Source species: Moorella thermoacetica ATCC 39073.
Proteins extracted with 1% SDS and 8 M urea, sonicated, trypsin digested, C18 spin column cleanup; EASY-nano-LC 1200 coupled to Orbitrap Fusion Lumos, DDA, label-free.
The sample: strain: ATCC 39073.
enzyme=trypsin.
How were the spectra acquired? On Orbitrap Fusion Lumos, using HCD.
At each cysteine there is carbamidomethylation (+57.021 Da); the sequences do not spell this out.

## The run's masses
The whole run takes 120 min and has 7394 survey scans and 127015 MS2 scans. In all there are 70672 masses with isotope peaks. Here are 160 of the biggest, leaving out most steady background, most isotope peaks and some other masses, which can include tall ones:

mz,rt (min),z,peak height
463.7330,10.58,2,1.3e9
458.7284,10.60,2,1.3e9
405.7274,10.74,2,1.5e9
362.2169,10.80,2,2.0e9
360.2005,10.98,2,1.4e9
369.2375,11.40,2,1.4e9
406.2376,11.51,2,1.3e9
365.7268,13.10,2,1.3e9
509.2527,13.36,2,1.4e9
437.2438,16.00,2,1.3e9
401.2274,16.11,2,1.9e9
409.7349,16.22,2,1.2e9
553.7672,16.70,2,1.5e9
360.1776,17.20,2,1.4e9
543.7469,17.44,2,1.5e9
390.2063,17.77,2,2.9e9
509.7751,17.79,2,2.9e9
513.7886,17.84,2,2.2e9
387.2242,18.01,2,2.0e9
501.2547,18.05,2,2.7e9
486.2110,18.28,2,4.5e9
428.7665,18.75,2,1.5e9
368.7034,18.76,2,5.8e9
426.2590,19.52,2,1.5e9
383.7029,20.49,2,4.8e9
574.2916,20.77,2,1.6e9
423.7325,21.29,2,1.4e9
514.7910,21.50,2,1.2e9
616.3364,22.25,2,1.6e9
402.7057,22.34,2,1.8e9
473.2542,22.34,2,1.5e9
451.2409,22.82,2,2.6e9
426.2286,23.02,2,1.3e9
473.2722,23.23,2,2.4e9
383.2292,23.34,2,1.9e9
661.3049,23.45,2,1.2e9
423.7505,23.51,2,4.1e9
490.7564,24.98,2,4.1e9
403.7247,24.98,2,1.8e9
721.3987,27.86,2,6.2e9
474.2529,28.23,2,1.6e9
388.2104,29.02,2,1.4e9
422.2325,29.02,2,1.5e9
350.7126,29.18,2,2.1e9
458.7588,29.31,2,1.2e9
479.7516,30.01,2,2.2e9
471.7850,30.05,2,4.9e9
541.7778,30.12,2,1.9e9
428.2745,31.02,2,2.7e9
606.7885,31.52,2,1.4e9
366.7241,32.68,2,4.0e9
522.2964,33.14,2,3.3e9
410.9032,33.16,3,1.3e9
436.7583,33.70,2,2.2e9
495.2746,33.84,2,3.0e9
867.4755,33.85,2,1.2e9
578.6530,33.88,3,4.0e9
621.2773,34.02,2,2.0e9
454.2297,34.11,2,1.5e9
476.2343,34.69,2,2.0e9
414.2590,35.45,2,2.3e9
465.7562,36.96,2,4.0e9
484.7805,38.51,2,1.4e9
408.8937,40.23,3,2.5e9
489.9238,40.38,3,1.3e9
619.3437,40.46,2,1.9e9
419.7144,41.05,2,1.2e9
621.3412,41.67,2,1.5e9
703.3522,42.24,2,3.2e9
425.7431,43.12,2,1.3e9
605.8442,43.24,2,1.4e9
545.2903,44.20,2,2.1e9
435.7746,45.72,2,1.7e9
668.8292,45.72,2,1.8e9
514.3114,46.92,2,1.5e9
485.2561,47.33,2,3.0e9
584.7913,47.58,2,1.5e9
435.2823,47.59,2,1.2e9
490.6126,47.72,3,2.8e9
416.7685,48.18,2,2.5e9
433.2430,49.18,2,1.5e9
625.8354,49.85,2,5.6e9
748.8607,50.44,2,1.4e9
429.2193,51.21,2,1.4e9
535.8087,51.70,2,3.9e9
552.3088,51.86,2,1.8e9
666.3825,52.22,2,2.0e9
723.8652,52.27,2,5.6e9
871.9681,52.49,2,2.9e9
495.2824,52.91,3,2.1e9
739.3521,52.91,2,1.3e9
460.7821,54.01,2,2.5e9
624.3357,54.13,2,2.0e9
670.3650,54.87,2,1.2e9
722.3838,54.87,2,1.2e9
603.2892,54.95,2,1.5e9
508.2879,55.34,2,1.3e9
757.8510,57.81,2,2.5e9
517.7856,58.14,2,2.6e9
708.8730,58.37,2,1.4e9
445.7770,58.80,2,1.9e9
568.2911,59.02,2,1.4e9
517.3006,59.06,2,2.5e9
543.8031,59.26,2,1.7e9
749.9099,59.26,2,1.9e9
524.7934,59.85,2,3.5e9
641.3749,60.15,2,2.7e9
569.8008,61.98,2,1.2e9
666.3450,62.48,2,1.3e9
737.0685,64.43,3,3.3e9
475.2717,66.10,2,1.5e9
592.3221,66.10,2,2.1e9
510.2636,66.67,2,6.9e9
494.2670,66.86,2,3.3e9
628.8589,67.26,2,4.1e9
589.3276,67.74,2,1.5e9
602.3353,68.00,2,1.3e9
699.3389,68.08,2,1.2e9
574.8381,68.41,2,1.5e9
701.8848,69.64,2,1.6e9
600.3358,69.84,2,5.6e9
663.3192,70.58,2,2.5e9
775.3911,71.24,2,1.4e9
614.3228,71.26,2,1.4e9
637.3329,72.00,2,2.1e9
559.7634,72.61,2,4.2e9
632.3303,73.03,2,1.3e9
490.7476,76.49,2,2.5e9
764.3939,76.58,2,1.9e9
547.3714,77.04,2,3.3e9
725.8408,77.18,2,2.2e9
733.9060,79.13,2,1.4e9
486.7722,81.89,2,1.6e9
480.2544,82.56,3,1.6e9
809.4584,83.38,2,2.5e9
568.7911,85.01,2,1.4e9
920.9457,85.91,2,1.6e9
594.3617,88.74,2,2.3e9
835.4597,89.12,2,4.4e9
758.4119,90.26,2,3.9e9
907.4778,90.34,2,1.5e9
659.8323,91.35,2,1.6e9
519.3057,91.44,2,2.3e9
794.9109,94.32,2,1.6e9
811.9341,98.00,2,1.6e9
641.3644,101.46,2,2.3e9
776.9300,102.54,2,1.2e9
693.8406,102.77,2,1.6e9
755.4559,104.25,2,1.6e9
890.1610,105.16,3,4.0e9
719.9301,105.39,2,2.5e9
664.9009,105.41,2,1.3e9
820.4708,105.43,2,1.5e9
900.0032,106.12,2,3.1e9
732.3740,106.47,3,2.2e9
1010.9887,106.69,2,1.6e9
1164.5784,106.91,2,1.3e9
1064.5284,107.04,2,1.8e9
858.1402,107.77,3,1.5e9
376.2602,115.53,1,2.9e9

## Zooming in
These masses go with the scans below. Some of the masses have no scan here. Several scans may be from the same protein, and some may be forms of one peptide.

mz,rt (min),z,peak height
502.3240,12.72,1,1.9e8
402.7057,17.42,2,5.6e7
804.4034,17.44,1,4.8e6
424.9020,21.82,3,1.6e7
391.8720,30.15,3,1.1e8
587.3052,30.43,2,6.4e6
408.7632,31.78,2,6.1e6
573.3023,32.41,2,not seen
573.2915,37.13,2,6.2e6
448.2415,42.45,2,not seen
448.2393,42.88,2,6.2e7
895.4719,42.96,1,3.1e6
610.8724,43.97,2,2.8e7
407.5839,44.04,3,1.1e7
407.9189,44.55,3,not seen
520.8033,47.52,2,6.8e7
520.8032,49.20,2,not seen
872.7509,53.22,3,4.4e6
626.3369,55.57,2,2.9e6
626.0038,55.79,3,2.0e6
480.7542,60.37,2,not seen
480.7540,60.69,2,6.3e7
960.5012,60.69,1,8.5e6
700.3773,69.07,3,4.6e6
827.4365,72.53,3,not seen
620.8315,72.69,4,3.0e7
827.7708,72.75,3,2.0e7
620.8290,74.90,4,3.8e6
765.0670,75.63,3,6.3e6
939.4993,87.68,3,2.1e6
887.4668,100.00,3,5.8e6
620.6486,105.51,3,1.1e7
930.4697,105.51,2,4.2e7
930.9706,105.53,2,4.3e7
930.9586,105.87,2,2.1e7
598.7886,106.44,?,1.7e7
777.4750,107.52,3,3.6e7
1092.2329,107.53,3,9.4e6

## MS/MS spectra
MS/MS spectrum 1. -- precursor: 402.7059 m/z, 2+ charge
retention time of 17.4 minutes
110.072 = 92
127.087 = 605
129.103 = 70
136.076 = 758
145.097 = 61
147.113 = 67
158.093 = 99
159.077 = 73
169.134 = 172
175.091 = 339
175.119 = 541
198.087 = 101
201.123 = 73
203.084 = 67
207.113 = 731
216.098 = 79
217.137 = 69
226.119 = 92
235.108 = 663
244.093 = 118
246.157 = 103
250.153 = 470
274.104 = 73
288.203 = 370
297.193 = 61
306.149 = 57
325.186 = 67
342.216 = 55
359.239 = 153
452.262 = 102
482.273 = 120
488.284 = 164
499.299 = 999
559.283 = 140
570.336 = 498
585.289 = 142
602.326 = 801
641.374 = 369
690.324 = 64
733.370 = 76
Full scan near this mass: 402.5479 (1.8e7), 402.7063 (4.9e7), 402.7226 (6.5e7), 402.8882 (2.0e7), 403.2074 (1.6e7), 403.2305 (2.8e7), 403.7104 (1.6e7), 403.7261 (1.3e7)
Peak identities:
ion	m/z
y1	175.12
y2	246.16
y3	359.24
y4	488.28
y5	602.33
y6	733.37
b2	203.08
y1-NH3	158.09
y3-NH3	342.22
y5-NH3	585.29
a2	175.09
Rank 1: AMNELAR (confident)
From: Beta sliding clamp (Moth_0003, Q2RMJ6)

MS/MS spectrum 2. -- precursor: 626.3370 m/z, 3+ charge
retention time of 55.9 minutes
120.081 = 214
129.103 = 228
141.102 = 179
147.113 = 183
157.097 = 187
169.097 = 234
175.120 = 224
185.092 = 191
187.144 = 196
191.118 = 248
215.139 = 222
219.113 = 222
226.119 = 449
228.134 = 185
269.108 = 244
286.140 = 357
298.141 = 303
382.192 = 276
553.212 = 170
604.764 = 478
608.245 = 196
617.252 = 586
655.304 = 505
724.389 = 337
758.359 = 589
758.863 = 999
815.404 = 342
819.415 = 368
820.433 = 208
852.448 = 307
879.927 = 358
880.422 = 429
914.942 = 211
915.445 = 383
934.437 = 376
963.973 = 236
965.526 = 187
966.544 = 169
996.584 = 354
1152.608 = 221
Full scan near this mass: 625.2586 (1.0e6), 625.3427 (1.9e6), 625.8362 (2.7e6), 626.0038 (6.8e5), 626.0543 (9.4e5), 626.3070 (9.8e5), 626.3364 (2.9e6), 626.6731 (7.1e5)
Peak identities:
ion	m/z
y1	147.11
y9	996.58
b2	269.11
b3	382.19
b5	655.30
b7	880.42
y1-H2O	129.10
Rank 1: MHILCPQPQLVNAVQK selected as M+1 (leaning)
From: Beta sliding clamp (Moth_0003, Q2RMJ6), if the peptide is right

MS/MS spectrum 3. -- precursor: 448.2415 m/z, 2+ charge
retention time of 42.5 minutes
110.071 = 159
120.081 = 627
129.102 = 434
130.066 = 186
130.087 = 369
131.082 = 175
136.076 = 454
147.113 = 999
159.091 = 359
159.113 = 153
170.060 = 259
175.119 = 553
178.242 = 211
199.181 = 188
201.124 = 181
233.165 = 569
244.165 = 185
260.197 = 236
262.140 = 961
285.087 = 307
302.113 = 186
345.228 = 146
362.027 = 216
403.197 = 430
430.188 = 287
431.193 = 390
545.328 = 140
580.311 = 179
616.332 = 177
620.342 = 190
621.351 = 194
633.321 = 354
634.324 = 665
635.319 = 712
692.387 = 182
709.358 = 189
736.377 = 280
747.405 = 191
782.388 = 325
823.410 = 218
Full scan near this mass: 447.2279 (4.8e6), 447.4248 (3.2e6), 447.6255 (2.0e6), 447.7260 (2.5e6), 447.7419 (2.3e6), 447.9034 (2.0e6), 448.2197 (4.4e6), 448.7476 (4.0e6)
Peak identities:
ion	m/z
y1	175.12
y5	635.32
y6	782.39
a2	233.17
imm(F)	120.08
Rank 1: IFTEMVR (fairly confident)
From: Beta sliding clamp (Moth_0003, Q2RMJ6)

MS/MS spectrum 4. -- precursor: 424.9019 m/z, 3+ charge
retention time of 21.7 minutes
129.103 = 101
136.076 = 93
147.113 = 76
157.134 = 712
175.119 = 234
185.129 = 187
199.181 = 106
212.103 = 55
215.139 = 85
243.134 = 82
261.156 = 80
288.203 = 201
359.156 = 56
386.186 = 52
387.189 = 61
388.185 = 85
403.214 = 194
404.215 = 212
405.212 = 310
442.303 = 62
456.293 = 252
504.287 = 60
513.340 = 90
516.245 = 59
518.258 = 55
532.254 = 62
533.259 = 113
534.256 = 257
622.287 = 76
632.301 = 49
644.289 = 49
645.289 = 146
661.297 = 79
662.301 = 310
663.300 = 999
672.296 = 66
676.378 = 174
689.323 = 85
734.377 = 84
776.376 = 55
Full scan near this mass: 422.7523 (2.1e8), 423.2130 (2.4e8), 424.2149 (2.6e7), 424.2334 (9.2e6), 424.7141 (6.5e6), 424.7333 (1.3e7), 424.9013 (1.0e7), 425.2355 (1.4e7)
Peak identities:
ion	m/z
y1	175.12
y2	288.20
y4	518.26
y5	632.30
y6	689.32
b4	442.30
b5	513.34
y6-NH3	672.30
Rank 1: KVTIAAGNDDLR (fairly confident)
From: Beta sliding clamp (Moth_0003, Q2RMJ6)

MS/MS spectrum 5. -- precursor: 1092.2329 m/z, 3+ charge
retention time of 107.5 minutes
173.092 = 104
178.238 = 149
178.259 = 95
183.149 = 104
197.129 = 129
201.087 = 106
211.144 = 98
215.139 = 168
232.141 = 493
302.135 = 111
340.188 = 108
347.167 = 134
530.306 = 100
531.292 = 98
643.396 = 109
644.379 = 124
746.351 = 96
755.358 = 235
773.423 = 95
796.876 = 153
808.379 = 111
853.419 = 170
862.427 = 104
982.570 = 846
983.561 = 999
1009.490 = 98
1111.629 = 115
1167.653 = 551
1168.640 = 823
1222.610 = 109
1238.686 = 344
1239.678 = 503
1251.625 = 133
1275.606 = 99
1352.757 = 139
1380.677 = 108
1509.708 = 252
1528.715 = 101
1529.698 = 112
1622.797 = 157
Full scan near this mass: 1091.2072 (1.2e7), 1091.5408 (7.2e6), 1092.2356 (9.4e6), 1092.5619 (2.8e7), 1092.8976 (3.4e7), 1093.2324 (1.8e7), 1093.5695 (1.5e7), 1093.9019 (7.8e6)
Peak identities:
ion	m/z
y2	232.14
y5	530.31
y6	643.40
y9	982.57
y11	1167.65
y12	1238.69
b2	215.14
b10	1009.49
b12	1251.63
b13	1380.68
b14	1509.71
b14++	755.36
b15	1622.80
b16++	862.43
b2-H2O	197.13
b14-H2O++	746.35
b16-H2O++	853.42
TA internal	173.09
PL-CO internal	183.15
EA internal	201.09
PL internal	211.14
TAE internal	302.14
PLE internal	340.19
Rank 1: ITSEAAEIGHLEEELTAEIAGQPLELALNGR (fairly confident)
From: Beta sliding clamp (Moth_0003, Q2RMJ6)

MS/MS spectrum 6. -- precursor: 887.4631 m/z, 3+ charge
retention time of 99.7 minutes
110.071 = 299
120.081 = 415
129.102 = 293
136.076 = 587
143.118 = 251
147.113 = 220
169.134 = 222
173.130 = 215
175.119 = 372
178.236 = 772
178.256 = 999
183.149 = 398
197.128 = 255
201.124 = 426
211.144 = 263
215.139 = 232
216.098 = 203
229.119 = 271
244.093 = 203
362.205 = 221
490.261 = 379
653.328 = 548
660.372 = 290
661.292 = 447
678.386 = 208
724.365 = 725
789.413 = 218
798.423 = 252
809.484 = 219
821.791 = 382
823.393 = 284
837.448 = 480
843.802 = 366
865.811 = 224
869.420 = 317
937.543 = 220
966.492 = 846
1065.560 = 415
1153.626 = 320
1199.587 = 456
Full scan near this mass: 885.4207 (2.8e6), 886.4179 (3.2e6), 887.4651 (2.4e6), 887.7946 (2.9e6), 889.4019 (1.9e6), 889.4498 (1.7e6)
Peak identities:
ion	m/z
y1	147.11
y3	362.21
y4	490.26
y5	653.33
y6	724.37
y7	837.45
y8	966.49
y9	1065.56
b2	211.14
b8	809.48
b9	937.54
y1-H2O	129.10
b7-H2O	678.39
a2	183.15
imm(Y)	136.08
Rank 1: LPPTSLSLQSLQDNTVEIAYQQSK (fairly confident)
From: Beta sliding clamp (Moth_0003, Q2RMJ6)

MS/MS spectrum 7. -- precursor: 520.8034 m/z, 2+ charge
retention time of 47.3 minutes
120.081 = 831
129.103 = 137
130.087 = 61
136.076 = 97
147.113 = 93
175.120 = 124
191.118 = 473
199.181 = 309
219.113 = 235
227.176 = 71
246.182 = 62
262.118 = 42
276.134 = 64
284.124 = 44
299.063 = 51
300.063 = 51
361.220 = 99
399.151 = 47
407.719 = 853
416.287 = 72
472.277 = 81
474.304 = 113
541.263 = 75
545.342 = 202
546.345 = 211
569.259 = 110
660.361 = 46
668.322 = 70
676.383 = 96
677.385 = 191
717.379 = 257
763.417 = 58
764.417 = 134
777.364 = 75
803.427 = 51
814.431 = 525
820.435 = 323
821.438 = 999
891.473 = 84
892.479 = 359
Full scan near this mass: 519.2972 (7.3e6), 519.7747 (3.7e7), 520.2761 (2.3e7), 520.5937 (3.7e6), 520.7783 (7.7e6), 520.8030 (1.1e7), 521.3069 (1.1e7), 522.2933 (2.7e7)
Peak identities:
ion	m/z
y1	147.11
y2	246.18
y4	416.29
y6	660.36
y7	717.38
y8	814.43
y8++	407.72
b2	227.18
y1-H2O	129.10
y1-NH3	130.09
a2	199.18
PGE internal	284.12
PGED internal	399.15
PGEDGL internal	569.26
Rank 1: LLPGEDGLVK (confident)
From: Beta sliding clamp (Moth_0003, Q2RMJ6)
Probably mixed in: FAGSMAISVR, 2+, precursor 519.77. Ions: y1 175.12, b2 219.11, b3 276.13, y3 361.22, y4 474.30, y5 545.34, y6 676.38, y7 763.42, y8 820.44, y9 891.47

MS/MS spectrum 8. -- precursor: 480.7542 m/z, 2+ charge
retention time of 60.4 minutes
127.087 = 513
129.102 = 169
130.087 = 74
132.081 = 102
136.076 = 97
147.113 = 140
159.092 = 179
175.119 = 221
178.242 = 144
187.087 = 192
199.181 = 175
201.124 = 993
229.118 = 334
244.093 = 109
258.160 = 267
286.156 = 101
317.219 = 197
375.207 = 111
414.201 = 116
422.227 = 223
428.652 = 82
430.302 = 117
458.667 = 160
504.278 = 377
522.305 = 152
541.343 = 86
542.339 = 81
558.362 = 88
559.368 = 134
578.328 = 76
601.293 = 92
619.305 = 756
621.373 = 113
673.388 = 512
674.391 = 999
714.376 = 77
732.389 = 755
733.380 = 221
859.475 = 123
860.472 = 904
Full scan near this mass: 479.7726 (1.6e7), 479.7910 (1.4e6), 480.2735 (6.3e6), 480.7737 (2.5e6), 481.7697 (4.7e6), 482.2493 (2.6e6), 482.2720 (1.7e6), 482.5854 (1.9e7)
Peak identities:
ion	m/z
y1	175.12
y4	504.28
y5	619.31
y6	732.39
b2	229.12
y5-H2O	601.29
y6-H2O	714.38
a2	201.12
Rank 1: DLLDTVER (confident)
From: Beta sliding clamp (Moth_0003, Q2RMJ6)
Probably mixed in: VWDQLGLK, 2+, precursor 479.77. Ions: y1 147.11, b2 286.16, y3 317.22, y4 430.30, y5 558.36, y6 673.39

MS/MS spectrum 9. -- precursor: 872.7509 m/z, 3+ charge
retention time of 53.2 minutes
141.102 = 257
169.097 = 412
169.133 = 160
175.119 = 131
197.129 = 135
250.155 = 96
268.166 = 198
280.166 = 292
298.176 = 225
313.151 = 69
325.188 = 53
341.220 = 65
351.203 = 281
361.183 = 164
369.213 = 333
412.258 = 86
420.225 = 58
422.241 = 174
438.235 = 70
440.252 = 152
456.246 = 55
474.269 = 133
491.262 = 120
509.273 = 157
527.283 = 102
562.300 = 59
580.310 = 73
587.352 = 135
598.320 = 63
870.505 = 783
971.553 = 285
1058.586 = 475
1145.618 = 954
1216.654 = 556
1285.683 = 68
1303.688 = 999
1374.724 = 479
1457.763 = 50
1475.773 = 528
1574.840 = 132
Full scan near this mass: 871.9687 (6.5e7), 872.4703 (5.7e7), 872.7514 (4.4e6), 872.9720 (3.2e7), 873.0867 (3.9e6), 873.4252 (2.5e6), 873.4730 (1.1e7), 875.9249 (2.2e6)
Peak identities:
ion	m/z
y1	175.12
Rank 1: LAVYHGQPEDSTSNETATALVPCR (tentative)
From: Beta sliding clamp (Moth_0003, Q2RMJ6), if the peptide is right
Probably mixed in: APVTASASSTPSVIIGER, 2+, precursor 871.97. Ions: b2 169.10, b3 268.17, y3 361.18, b4 369.21, b5 440.25, y4 474.27, b6 527.28, y5 587.35, b7 598.32, y8 870.51, y9 971.55, y10 1058.59, y11 1145.62, y12 1216.65, y13 1303.69, y14 1374.72, y15 1475.77, y16 1574.84

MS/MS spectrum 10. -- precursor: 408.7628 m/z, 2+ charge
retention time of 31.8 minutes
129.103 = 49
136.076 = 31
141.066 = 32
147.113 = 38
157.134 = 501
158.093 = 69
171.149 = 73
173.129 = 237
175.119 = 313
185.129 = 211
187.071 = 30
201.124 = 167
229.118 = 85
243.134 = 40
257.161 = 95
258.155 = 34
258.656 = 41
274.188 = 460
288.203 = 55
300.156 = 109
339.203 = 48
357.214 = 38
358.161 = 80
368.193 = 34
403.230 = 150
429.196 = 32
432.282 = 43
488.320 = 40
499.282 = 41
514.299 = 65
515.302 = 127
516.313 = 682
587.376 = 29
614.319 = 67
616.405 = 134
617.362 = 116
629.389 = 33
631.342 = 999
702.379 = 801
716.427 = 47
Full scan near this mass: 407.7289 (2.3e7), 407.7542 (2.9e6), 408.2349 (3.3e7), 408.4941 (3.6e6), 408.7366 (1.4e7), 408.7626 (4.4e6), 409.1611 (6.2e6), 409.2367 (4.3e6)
Peak identities:
ion	m/z
y1	147.11
y4	432.28
y6	616.41
b2	201.12
y1-H2O	129.10
a2	173.13
Rank 1: TVAITALK (tentative)
From: Beta sliding clamp (Moth_0003, Q2RMJ6), if the peptide is right

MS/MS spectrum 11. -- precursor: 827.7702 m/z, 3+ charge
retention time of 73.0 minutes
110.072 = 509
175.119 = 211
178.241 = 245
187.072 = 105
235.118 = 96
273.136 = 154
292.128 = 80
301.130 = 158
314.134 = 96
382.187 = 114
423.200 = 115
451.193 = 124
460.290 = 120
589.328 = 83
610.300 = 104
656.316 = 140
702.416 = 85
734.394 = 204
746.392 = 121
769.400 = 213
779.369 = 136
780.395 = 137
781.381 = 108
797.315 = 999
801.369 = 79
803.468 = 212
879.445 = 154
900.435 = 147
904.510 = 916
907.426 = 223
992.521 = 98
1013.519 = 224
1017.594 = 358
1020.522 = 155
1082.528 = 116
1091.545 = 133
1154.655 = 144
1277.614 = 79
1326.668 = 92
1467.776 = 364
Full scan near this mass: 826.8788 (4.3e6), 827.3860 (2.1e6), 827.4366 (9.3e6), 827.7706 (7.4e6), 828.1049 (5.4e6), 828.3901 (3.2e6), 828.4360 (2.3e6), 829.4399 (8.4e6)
Peak identities:
ion	m/z
y1	175.12
y4	460.29
y5	589.33
y6	702.42
y7	803.47
y8	904.51
y9	1017.59
y10	1154.66
y13	1467.78
y13++	734.39
b3	382.19
b6	801.37
b7	900.44
b8	1013.52
b13-NH3++	780.40
PH internal	235.12
HY-CO internal	273.14
YQ internal	292.13
HY internal	301.13
PTD internal	314.13
PTDH internal	451.19
imm(H)	110.07
Rank 1: FPHYQQVIPTDHITTIEIATR selected as M+1 (confident)
From: Beta sliding clamp (Moth_0003, Q2RMJ6)

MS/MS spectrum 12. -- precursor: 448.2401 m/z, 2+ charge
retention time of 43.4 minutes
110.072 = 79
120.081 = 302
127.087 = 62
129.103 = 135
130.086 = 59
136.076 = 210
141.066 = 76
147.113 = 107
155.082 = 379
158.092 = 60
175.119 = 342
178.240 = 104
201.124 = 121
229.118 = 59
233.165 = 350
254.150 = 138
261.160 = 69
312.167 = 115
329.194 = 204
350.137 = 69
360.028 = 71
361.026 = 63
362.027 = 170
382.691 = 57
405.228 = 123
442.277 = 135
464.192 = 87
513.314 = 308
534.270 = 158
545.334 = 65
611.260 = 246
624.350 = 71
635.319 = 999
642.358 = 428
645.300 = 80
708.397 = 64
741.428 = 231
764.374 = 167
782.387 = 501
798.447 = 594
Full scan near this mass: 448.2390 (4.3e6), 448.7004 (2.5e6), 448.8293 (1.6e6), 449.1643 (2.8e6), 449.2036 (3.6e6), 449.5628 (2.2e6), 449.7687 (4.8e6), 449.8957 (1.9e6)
The same precursor as scan 3. Recurring here: scan 3's y1, y5 and y6.
Peak identities:
ion	m/z
y1	175.12
y3	405.23
y4	534.27
y5	635.32
y6	782.39
b2	261.16
y1-NH3	158.09
y6-H2O	764.37
y6-H2O++	382.69
a2	233.17
imm(F)	120.08
Rank 1: IFTEMVR (confident)
From: Beta sliding clamp (Moth_0003, Q2RMJ6)

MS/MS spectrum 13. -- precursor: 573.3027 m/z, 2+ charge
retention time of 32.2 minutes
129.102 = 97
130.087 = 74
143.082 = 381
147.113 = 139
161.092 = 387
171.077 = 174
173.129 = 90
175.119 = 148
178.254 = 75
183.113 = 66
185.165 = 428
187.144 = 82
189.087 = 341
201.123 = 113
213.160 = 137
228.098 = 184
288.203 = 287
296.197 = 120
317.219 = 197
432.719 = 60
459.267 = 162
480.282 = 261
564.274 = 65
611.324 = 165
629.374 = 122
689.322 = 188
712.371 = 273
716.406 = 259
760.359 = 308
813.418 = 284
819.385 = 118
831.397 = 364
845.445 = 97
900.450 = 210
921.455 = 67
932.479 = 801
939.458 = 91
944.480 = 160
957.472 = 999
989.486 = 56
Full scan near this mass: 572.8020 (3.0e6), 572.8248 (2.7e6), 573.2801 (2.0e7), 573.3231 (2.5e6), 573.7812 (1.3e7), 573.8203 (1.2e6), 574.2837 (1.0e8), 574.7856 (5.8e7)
Peak identities:
ion	m/z
y1	175.12
y2	288.20
y6	689.32
y7	760.36
y8	831.40
y9	944.48
b2	201.12
b2-H2O	183.11
b3-H2O	296.20
a2	173.13
Rank 1: VTIAAGNDDLR selected as M+1 (confident)
From: Beta sliding clamp (Moth_0003, Q2RMJ6)

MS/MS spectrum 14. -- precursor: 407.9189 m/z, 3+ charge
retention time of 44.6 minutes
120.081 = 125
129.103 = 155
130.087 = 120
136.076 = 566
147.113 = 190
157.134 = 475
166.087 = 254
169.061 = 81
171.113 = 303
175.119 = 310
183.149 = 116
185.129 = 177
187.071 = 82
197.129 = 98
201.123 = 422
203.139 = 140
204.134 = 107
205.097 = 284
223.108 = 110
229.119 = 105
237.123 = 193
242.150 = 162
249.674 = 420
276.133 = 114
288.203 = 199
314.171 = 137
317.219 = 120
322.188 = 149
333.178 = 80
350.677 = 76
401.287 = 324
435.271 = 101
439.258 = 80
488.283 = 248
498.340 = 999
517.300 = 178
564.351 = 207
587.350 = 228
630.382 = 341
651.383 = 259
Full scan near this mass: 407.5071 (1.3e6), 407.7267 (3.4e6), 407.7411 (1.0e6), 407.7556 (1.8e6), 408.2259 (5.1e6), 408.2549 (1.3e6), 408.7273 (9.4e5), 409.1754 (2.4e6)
Peak identities:
ion	m/z
y1	147.11
y3	333.18
b3	322.19
b4	435.27
y1-H2O	129.10
y1-NH3	130.09
Rank 1: AHIIILQVGEK selected as M+1 (tentative)
From: Beta sliding clamp (Moth_0003, Q2RMJ6), if the peptide is right

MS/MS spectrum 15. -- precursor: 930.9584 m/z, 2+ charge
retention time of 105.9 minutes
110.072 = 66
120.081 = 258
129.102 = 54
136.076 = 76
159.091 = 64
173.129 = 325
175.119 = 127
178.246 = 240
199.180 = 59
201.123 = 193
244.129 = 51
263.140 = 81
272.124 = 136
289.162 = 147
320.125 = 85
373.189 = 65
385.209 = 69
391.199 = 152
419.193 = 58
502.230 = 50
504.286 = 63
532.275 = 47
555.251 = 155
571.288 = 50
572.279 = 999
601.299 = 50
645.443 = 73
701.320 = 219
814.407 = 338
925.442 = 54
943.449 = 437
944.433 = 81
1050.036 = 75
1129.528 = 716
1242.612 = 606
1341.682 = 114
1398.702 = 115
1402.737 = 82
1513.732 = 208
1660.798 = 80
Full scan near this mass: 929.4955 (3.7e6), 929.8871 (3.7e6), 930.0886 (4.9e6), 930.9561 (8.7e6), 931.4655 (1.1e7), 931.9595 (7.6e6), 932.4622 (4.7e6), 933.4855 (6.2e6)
Peak identities:
ion	m/z
y1	175.12
y2	289.16
y5	572.28
y6	701.32
y7	814.41
y8	943.45
y9	1129.53
y10	1242.61
y11	1341.68
y12	1398.70
y13	1513.73
y14	1660.80
b2	201.12
y5-NH3	555.25
y8-H2O	925.44
b5-H2O	502.23
b6-H2O	601.30
a2	173.13
N[Deamidated]GV internal	272.12
FN[Deamidated]G internal	320.13
N[Deamidated]GVL internal	385.21
FN[Deamidated]GV internal	419.19
imm(F)	120.08
imm(W)	159.09
Rank 1: SIFN[Deamidated]GVLWELEPGENR (confident)
From: Beta sliding clamp (Moth_0003, Q2RMJ6)

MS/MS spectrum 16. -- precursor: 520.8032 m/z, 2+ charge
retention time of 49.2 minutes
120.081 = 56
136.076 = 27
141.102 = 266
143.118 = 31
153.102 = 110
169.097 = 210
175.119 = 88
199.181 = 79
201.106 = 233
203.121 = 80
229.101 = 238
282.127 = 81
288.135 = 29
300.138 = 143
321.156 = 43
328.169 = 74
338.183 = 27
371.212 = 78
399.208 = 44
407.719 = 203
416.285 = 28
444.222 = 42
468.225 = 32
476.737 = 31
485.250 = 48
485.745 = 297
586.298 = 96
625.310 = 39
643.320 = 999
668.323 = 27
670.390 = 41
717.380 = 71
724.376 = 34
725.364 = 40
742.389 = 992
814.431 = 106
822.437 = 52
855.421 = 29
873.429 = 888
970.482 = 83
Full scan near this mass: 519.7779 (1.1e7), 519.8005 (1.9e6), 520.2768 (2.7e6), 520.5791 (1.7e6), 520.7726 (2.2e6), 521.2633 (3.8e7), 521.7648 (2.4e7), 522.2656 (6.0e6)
Same precursor as scan 7, but 2 min later. The peaks in common include scan 7's y4, y7, y8 and y8++.
Peak identities:
ion	m/z
y4	416.29
y7	717.38
y8	814.43
y8++	407.72
y8-NH3++	399.21
a2	199.18
Rank 1: LLPGEDGLVK (fairly confident)
From: Beta sliding clamp (Moth_0003, Q2RMJ6)
Probably mixed in: APMVGTFYR, 2+, precursor 521.26. Ions: b2 169.10, y1 175.12, b3 300.14, y2 338.18, y3 485.25, y4 586.30, y5 643.32, y6 742.39, y7 873.43, y8 970.48

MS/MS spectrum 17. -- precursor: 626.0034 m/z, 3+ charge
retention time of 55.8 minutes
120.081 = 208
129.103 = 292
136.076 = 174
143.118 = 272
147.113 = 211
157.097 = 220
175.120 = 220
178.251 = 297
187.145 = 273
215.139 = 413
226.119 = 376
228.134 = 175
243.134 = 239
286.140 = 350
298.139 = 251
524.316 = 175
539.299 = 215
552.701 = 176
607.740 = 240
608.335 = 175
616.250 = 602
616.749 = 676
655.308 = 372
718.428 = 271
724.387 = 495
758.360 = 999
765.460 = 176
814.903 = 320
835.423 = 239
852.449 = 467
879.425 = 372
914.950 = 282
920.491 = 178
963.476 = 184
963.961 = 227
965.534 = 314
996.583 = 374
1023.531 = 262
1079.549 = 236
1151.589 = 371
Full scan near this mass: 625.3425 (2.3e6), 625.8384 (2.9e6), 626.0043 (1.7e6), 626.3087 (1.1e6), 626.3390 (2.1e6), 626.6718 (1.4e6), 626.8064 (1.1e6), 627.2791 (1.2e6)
Peak identities:
ion	m/z
y1	147.11
y9	996.58
b5	655.31
y1-H2O	129.10
Rank 1: MHILCPQPQLVNAVQK (tentative)
From: Beta sliding clamp (Moth_0003, Q2RMJ6), if the peptide is right
Probably mixed in: VGELQAEYLTK, 2+, precursor 625.84. Ions: b2 157.10, b3 286.14, y6 724.39, y7 852.45, y8 965.53, y10 1151.59

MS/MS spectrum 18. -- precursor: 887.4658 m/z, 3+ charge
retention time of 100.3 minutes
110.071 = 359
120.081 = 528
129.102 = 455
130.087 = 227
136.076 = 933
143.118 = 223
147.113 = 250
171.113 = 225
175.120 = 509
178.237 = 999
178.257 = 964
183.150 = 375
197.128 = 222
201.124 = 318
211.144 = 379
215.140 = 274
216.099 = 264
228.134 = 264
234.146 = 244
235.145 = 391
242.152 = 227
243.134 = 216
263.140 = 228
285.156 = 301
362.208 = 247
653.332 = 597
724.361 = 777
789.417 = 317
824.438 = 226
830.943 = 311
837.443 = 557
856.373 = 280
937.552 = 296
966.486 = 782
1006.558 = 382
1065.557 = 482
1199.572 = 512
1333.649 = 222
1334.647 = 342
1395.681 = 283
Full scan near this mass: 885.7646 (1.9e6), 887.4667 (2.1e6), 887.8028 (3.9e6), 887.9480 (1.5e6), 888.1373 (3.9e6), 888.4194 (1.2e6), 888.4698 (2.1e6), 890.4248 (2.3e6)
The same precursor as scan 6. Shared peaks include scan 6's b9, y1, y3, y5, y6, y7, y8 and y9.
Peak identities:
ion	m/z
y1	147.11
y2	234.15
y3	362.21
y5	653.33
y6	724.36
y7	837.44
y8	966.49
y9	1065.56
y12	1395.68
b2	211.14
b9	937.55
y1-H2O	129.10
y1-NH3	130.09
b10-H2O	1006.56
a2	183.15
SL internal	201.12
EI-CO internal	215.14
QS internal	216.10
LQ internal	242.15
EI internal	243.13
imm(Y)	136.08
Rank 1: LPPTSLSLQSLQDNTVEIAYQQSK (fairly confident)
From: Beta sliding clamp (Moth_0003, Q2RMJ6)

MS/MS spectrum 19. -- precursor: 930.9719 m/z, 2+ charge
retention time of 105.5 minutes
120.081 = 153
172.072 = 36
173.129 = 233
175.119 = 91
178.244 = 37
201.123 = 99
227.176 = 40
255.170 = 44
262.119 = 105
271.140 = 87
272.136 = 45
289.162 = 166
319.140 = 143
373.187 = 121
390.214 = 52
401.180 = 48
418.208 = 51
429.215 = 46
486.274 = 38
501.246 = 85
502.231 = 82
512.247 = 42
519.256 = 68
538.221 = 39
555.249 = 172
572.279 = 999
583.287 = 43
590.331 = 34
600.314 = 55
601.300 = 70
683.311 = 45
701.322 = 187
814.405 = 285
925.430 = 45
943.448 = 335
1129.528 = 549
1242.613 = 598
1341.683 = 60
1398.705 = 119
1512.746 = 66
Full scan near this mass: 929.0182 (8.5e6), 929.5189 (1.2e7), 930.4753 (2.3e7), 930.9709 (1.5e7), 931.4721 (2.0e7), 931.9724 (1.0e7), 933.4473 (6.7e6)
Peak identities:
ion	m/z
y1	175.12
y2	289.16
y3	418.21
y5	572.28
y6	701.32
y7	814.41
y8	943.45
y9	1129.53
y10	1242.61
y11	1341.68
y12	1398.71
y13	1512.75
b2	201.12
b5	519.26
y2-NH3	272.14
y3-NH3	401.18
y5-NH3	555.25
y6-H2O	683.31
y8-H2O	925.43
b5-H2O	501.25
b5-NH3	502.23
b6-H2O	600.31
b6-NH3	601.30
a2	173.13
NG internal	172.07
FN internal	262.12
NGV internal	271.14
FNG internal	319.14
LWE internal	429.22
imm(F)	120.08
Rank 1: SIFNGVLWELEPGENR selected as M+1 (confident)
From: Beta sliding clamp (Moth_0003, Q2RMJ6)

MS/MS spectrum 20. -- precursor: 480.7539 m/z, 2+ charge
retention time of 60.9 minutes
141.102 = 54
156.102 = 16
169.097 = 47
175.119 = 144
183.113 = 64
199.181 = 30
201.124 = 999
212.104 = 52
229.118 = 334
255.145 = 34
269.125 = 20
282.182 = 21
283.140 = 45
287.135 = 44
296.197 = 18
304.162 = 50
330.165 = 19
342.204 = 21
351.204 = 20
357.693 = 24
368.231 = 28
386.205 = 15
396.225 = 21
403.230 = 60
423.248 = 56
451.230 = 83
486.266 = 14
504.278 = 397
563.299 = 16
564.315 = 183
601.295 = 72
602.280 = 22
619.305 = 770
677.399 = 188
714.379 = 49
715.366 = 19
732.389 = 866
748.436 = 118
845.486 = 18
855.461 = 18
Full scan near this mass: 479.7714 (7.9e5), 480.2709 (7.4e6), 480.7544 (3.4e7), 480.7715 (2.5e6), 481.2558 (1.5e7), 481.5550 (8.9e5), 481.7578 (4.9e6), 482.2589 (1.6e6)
The same precursor as scan 8 and at about the same time. Shared peaks include scan 8's b2, y1, y4, y5 and y6.
Peak identities:
ion	m/z
y1	175.12
y2	304.16
y3	403.23
y4	504.28
y5	619.31
y6	732.39
b2	229.12
b3	342.20
y2-NH3	287.14
y3-NH3	386.21
y4-H2O	486.27
y5-H2O	601.30
y5-NH3	602.28
y6-H2O	714.38
y6-NH3	715.37
y6-H2O++	357.69
a2	201.12
LDT internal	330.17
Rank 1: DLLDTVER (confident)
From: Beta sliding clamp (Moth_0003, Q2RMJ6)
Probably mixed in: GGPALLFER, 2+, precursor 480.27. Ions: b3 212.10, b4 283.14, b5 396.23, y3 451.23, y4 564.32, y5 677.40, y6 748.44, y7 845.49

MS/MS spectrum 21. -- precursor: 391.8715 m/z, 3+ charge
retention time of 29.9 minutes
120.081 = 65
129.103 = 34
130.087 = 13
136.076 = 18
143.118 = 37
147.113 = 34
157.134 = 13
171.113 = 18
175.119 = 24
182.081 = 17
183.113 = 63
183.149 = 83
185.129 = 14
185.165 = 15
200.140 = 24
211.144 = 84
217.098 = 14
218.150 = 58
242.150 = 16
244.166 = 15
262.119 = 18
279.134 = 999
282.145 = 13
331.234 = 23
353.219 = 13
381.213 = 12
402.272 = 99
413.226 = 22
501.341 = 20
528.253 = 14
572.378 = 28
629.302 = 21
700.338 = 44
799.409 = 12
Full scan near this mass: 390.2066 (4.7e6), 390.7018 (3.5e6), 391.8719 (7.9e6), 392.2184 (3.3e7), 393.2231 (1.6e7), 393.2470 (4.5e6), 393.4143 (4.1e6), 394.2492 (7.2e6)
Peak identities:
ion	m/z
y1	175.12
y3	413.23
y4	528.25
y5	629.30
y6	700.34
y7	799.41
b2	262.12
imm(F)	120.08
Rank 1: FNLVATDTHR (fairly confident)
From: Beta sliding clamp (Moth_0003, Q2RMJ6)

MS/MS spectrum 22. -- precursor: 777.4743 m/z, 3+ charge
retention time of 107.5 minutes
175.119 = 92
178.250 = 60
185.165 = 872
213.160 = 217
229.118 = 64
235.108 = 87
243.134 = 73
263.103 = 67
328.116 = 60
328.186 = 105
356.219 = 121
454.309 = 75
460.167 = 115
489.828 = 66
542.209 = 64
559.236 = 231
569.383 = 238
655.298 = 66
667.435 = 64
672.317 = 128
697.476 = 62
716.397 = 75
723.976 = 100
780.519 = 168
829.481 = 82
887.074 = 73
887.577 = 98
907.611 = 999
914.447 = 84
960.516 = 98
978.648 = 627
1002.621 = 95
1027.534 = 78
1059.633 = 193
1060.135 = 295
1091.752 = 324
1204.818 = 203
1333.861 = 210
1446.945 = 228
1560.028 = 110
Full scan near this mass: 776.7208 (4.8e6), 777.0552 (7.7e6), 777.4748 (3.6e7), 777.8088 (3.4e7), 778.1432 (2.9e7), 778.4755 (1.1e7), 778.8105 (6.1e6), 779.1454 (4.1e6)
Peak identities:
ion	m/z
y1	175.12
y5	569.38
y6	697.48
y8	907.61
y8++	454.31
y9	978.65
y9++	489.83
y11	1204.82
y12	1333.86
y12++	667.44
y13	1446.95
y13++	723.98
y14	1560.03
y14++	780.52
y16++	887.07
y19++	1059.63
b2	213.16
b3	328.19
b6	672.32
b6-NH3	655.30
a2	185.17
ID internal	229.12
LE internal	243.13
ILE internal	356.22
DTEN internal	460.17
y16++ isotope	887.58
y19++ isotope	1060.14
Rank 1: VIDTENVILELLAPLKPVVVR (confident)
From: Beta sliding clamp (Moth_0003, Q2RMJ6)

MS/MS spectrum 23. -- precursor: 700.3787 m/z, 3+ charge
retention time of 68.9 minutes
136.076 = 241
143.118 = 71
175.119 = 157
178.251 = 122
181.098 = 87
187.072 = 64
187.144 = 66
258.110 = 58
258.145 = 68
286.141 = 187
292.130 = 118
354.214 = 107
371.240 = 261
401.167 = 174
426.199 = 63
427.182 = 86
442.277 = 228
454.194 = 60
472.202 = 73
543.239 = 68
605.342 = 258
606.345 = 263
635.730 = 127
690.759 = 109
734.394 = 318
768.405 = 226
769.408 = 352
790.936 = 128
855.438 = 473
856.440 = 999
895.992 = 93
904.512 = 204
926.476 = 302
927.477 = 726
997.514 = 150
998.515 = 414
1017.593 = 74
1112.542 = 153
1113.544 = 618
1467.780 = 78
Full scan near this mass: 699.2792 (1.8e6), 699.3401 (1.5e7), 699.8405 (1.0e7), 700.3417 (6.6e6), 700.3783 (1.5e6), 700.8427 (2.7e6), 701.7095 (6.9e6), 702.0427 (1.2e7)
Peak identities:
ion	m/z
y1	175.12
y8	904.51
y9	1017.59
y13	1467.78
y13++	734.39
y14++	790.94
b2	292.13
y4-H2O	442.28
y16-NH3++	895.99
imm(Y)	136.08
Rank 1: YQQVIPTDHITTIEIATR (fairly confident)
From: Beta sliding clamp (Moth_0003, Q2RMJ6)

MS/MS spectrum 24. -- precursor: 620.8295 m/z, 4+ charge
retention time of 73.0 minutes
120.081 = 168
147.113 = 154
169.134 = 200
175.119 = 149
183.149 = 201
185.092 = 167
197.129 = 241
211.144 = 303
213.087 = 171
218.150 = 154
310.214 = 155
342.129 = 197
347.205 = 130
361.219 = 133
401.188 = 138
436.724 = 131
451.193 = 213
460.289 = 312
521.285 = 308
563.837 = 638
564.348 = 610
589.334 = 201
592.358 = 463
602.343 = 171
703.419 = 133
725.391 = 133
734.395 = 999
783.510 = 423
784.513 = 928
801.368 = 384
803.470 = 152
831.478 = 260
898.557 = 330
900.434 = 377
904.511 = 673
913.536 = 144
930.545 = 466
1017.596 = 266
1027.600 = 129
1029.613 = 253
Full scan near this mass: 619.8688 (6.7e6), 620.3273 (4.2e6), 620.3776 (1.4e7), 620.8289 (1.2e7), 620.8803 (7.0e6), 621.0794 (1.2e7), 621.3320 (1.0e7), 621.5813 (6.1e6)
Relative to scan 23, the neutral mass is about 381.17 Da heavier. Recurring here: scan 23's y1, y8, y9 and y13++.
Peak identities:
ion	m/z
y1	175.12
y3	347.21
y4	460.29
y5	589.33
y7	803.47
y8	904.51
y9	1017.60
y13++	734.40
b6	801.37
b6++	401.19
b7	900.43
y13-H2O++	725.39
PTDH internal	451.19
imm(F)	120.08
Rank 1: FPHYQQVIPTDHITTIEIATR (confident)
From: Beta sliding clamp (Moth_0003, Q2RMJ6)
Probably mixed in: LPVVQQMILAK, 2+, precursor 620.38. Ions: y1 147.11, b2 211.14, y2 218.15, b3 310.21, y6 703.42, y7 831.48, y8 930.55, y9 1029.61

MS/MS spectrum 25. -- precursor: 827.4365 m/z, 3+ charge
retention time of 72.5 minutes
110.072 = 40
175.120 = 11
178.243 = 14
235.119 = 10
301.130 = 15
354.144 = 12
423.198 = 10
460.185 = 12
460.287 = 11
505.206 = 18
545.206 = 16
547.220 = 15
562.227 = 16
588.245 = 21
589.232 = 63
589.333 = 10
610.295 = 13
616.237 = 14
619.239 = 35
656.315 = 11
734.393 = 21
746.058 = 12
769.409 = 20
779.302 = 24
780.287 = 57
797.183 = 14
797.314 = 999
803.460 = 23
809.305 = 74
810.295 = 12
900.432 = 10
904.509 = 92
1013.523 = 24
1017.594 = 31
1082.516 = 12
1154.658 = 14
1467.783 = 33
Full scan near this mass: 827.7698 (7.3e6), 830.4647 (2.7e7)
The same neutral mass as scan 24, at another charge and at about the same time. The peaks in common include that scan's b7, y1, y4, y5, y7, y8, y9 and y13++.
Peak identities:
ion	m/z
y1	175.12
y4	460.29
y5	589.33
y7	803.46
y8	904.51
y9	1017.59
y10	1154.66
y13	1467.78
y13++	734.39
y19+++	746.06
b7	900.43
b8	1013.52
imm(H)	110.07
Rank 1: FPHYQQVIPTDHITTIEIATR (fairly confident)
From: Beta sliding clamp (Moth_0003, Q2RMJ6)

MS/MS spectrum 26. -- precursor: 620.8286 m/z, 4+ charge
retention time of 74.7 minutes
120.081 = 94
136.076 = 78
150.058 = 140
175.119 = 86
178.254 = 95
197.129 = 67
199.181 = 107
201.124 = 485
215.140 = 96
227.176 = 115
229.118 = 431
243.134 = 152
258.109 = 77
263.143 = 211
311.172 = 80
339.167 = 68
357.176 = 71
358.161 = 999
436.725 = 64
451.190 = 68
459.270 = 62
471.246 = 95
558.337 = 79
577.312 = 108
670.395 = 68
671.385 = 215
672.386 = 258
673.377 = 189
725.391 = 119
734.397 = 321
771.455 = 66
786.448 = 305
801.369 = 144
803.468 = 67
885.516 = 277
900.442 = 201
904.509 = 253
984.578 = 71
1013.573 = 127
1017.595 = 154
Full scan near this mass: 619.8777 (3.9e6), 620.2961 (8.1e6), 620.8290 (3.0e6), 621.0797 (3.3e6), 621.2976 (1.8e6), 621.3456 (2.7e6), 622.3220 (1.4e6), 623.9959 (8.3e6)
The same neutral mass as scan 25, in a different charge state, but 2 min later. Recurring here: that scan's b7, y1, y7, y8, y9 and y13++.
Peak identities:
ion	m/z
y1	175.12
y7	803.47
y8	904.51
y9	1017.60
y13++	734.40
b6	801.37
b7	900.44
y7-NH3	786.45
y13-H2O++	725.39
imm(F)	120.08
imm(Y)	136.08
Rank 1: FPHYQQVIPTDHITTIEIATR (fairly confident)
From: Beta sliding clamp (Moth_0003, Q2RMJ6)

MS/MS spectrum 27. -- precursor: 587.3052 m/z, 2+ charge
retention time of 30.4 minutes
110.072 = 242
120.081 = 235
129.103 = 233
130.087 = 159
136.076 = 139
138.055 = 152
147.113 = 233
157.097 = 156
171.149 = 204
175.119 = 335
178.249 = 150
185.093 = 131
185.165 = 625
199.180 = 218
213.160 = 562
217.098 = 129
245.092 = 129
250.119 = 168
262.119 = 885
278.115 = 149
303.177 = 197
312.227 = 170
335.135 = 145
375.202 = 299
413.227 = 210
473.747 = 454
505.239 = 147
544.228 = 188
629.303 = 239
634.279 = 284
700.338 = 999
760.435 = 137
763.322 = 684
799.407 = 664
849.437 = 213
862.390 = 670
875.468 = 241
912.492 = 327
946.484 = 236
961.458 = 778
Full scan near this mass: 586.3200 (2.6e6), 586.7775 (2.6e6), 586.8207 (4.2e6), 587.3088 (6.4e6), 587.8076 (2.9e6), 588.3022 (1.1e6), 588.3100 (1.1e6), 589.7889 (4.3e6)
Same neutral mass as scan 21, at another charge and at about the same time. The peaks in common include that scan's b2, y1, y3, y5, y6 and y7.
Peak identities:
ion	m/z
y1	175.12
y3	413.23
y5	629.30
y6	700.34
y7	799.41
y8	912.49
b2	262.12
b3	375.20
b2-NH3	245.09
imm(H)	110.07
imm(F)	120.08
Rank 1: FNLVATDTHR (confident)
From: Beta sliding clamp (Moth_0003, Q2RMJ6)

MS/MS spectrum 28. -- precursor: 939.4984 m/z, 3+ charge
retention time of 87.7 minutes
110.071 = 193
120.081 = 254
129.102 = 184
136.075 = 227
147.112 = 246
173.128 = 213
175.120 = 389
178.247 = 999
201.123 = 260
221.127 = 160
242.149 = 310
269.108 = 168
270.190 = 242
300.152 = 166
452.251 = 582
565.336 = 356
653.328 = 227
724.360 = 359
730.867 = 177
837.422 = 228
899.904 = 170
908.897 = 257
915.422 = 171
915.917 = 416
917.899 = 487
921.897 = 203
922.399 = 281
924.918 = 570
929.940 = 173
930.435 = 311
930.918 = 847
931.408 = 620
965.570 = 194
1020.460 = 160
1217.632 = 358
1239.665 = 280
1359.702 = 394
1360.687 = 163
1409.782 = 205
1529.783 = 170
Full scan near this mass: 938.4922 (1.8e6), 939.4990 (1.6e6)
Against scan 18, this peptide measures about 156.10 Da heavier. Shared peaks include that scan's y1, y5 and y6.
Peak identities:
ion	m/z
y1	147.11
y5	653.33
y6	724.36
b2	270.19
b5	565.34
b9	965.57
y1-H2O	129.10
b3-H2O++	175.12
imm(Y)	136.08
Rank 1: RLPPTSLSLQSLQDNTVEIAYQQSK (fairly confident)
From: Beta sliding clamp (Moth_0003, Q2RMJ6)

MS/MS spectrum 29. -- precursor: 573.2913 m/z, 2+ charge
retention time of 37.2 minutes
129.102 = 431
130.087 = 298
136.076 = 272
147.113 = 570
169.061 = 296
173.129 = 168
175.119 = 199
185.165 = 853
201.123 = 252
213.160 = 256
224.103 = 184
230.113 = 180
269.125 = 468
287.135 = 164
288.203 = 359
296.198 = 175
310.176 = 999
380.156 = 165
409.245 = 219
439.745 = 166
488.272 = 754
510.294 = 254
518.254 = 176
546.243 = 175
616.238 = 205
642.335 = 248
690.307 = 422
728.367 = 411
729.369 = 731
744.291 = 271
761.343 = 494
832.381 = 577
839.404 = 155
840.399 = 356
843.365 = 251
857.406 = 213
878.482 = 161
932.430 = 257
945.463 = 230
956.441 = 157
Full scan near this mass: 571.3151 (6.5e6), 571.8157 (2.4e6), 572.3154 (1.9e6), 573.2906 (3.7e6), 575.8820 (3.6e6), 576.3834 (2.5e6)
Compared with scan 4, this peptide measures about 127.12 Da lighter. Recurring here: scan 4's y1, y2 and y4.
Peak identities:
ion	m/z
y1	175.12
y2	288.20
y4	518.25
y6	690.31
y7	761.34
y8	832.38
y9	945.46
b2	201.12
b3-H2O	296.20
a2	173.13
Rank 1: VTIAAGN[Deamidated]DDLR (confident)
From: Beta sliding clamp (Moth_0003, Q2RMJ6)

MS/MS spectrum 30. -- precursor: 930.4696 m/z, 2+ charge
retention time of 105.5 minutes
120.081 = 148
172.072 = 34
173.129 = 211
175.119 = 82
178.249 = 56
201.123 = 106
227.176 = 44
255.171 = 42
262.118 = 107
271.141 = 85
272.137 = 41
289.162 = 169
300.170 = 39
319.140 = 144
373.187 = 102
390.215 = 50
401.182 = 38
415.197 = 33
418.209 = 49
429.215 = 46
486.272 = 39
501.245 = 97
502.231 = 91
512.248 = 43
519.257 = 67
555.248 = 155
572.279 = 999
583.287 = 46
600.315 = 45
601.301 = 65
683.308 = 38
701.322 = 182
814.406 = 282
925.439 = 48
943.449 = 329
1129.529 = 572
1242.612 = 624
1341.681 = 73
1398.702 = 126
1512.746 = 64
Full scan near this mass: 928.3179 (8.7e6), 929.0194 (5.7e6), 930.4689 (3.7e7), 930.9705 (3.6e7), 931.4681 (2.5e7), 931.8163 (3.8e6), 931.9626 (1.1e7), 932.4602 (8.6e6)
Compared with scan 15, this peptide measures about 0.98 Da lighter. The peaks in common include scan 15's y5, y6, y7, y8, y9, y10, y11 and y12. Shifted by that mass: scan 15's y13 to 1512.75.
Peak identities:
ion	m/z
y1	175.12
y2	289.16
y3	418.21
y5	572.28
y6	701.32
y7	814.41
y8	943.45
y9	1129.53
y10	1242.61
y11	1341.68
y12	1398.70
y13	1512.75
b2	201.12
b5	519.26
y2-NH3	272.14
y3-NH3	401.18
y5-NH3	555.25
y6-H2O	683.31
y8-H2O	925.44
b5-H2O	501.25
b5-NH3	502.23
b6-H2O	600.32
b6-NH3	601.30
a2	173.13
NG internal	172.07
FN internal	262.12
NGV internal	271.14
LW internal	300.17
FNG internal	319.14
LWE internal	429.22
imm(F)	120.08
Rank 1: SIFNGVLWELEPGENR (confident)
From: Beta sliding clamp (Moth_0003, Q2RMJ6)

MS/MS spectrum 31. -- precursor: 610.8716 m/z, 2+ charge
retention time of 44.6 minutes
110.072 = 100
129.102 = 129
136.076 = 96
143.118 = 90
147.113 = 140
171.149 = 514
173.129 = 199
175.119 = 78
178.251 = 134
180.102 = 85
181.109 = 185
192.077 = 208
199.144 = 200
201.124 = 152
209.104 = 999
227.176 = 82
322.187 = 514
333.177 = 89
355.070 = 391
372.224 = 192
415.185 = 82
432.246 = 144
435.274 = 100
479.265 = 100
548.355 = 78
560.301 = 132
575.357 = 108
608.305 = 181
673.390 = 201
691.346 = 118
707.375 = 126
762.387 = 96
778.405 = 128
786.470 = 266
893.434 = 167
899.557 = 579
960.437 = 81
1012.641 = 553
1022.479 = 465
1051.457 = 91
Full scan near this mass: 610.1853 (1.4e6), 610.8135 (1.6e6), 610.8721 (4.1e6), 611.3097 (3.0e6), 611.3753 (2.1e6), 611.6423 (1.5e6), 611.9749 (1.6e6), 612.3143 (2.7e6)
Peak identities:
ion	m/z
y1	147.11
y3	333.18
y4	432.25
y5	560.30
y6	673.39
y7	786.47
y8	899.56
y9	1012.64
y10++	575.36
b2	209.10
b3	322.19
b4	435.27
b5	548.36
y1-H2O	129.10
a2	181.11
II internal	227.18
imm(H)	110.07
Rank 1: AHIIILQVGEK (confident)
From: Beta sliding clamp (Moth_0003, Q2RMJ6)

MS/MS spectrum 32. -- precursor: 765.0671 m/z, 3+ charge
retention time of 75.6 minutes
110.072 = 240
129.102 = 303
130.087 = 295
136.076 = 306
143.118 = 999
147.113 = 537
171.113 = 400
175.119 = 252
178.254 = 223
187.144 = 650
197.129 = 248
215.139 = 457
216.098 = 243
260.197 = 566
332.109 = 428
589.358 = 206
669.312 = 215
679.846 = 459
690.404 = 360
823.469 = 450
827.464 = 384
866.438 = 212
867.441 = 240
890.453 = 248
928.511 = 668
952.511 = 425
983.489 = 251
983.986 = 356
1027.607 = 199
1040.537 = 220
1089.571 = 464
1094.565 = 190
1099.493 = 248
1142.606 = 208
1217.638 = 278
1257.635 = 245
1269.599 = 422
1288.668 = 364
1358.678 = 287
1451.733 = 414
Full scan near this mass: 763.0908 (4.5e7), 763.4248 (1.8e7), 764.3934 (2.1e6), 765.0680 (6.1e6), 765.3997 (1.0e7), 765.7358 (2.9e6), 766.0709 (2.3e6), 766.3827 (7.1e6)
Peak identities:
ion	m/z
y1	175.12
y7	823.47
y8	952.51
y9	1089.57
y10	1217.64
y11	1288.67
y12	1451.73
y15++	890.45
y17++	983.49
b2	215.14
b2-H2O	197.13
a2	187.14
imm(H)	110.07
imm(Y)	136.08
y17++ isotope	983.99
Rank 1: ITIGESQIYAQHEGLTLYTR (confident)
From: Beta sliding clamp (Moth_0003, Q2RMJ6)

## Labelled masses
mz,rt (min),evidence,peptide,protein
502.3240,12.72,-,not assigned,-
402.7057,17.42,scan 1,AMNELAR,Beta sliding clamp (Q2RMJ6)
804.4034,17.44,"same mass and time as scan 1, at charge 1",AMNELAR,Beta sliding clamp (Q2RMJ6)
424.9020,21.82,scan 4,KVTIAAGNDDLR,Beta sliding clamp (Q2RMJ6)
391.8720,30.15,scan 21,FNLVATDTHR,Beta sliding clamp (Q2RMJ6)
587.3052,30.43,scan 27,FNLVATDTHR,Beta sliding clamp (Q2RMJ6)
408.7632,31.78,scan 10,TVAITALK (only a guess),"Beta sliding clamp (Q2RMJ6), if the peptide is right"
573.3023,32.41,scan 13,VTIAAGNDDLR selected as M+1,Beta sliding clamp (Q2RMJ6)
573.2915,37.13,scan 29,VTIAAGN[Deamidated]DDLR,Beta sliding clamp (Q2RMJ6)
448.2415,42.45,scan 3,IFTEMVR,Beta sliding clamp (Q2RMJ6)
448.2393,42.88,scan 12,IFTEMVR,Beta sliding clamp (Q2RMJ6)
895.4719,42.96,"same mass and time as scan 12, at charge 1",IFTEMVR,Beta sliding clamp (Q2RMJ6)
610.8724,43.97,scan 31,AHIIILQVGEK,Beta sliding clamp (Q2RMJ6)
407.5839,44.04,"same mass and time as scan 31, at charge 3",AHIIILQVGEK,Beta sliding clamp (Q2RMJ6)
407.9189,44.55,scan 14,AHIIILQVGEK selected as M+1 (only a guess),"Beta sliding clamp (Q2RMJ6), if the peptide is right"
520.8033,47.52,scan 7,LLPGEDGLVK,Beta sliding clamp (Q2RMJ6)
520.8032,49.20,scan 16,LLPGEDGLVK,Beta sliding clamp (Q2RMJ6)
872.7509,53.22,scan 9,LAVYHGQPEDSTSNETATALVPCR (uncertain),"Beta sliding clamp (Q2RMJ6), if the peptide is right"
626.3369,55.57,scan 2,MHILCPQPQLVNAVQK selected as M+1 (uncertain),"Beta sliding clamp (Q2RMJ6), if the peptide is right"
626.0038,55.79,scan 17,MHILCPQPQLVNAVQK (uncertain),"Beta sliding clamp (Q2RMJ6), if the peptide is right"
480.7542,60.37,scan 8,DLLDTVER,Beta sliding clamp (Q2RMJ6)
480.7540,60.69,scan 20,DLLDTVER,Beta sliding clamp (Q2RMJ6)
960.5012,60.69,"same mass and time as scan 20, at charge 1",DLLDTVER,Beta sliding clamp (Q2RMJ6)
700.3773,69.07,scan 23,YQQVIPTDHITTIEIATR,Beta sliding clamp (Q2RMJ6)
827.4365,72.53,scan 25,FPHYQQVIPTDHITTIEIATR,Beta sliding clamp (Q2RMJ6)
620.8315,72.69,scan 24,FPHYQQVIPTDHITTIEIATR,Beta sliding clamp (Q2RMJ6)
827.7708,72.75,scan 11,FPHYQQVIPTDHITTIEIATR selected as M+1,Beta sliding clamp (Q2RMJ6)
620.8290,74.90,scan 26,FPHYQQVIPTDHITTIEIATR,Beta sliding clamp (Q2RMJ6)
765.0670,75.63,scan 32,ITIGESQIYAQHEGLTLYTR,Beta sliding clamp (Q2RMJ6)
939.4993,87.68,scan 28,RLPPTSLSLQSLQDNTVEIAYQQSK,Beta sliding clamp (Q2RMJ6)
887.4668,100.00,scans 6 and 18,LPPTSLSLQSLQDNTVEIAYQQSK,Beta sliding clamp (Q2RMJ6)
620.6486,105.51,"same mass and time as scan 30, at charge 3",SIFNGVLWELEPGENR,Beta sliding clamp (Q2RMJ6)
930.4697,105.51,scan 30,SIFNGVLWELEPGENR,Beta sliding clamp (Q2RMJ6)
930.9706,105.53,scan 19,SIFNGVLWELEPGENR selected as M+1,Beta sliding clamp (Q2RMJ6)
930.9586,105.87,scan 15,SIFN[Deamidated]GVLWELEPGENR,Beta sliding clamp (Q2RMJ6)
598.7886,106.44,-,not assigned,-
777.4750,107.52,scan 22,VIDTENVILELLAPLKPVVVR,Beta sliding clamp (Q2RMJ6)
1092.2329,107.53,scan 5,ITSEAAEIGHLEEELTAEIAGQPLELALNGR,Beta sliding clamp (Q2RMJ6)

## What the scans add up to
- Scans 1, 3, 4, 5, 6, 7, 8, 11, 12, 13, 15, 16, 18, 19, 20, 21, 22, 23, 24, 25, 26, 27, 28, 29, 30, 31 and 32: 16 peptides of Beta sliding clamp (Moth_0003, Q2RMJ6). These scans cover residues 73-104, 140-177, 202-238, 244-272, 285-295, 299-329 and 337-357 of its 374 residues. Scans 2, 9, 10, 14 and 17 may belong here too.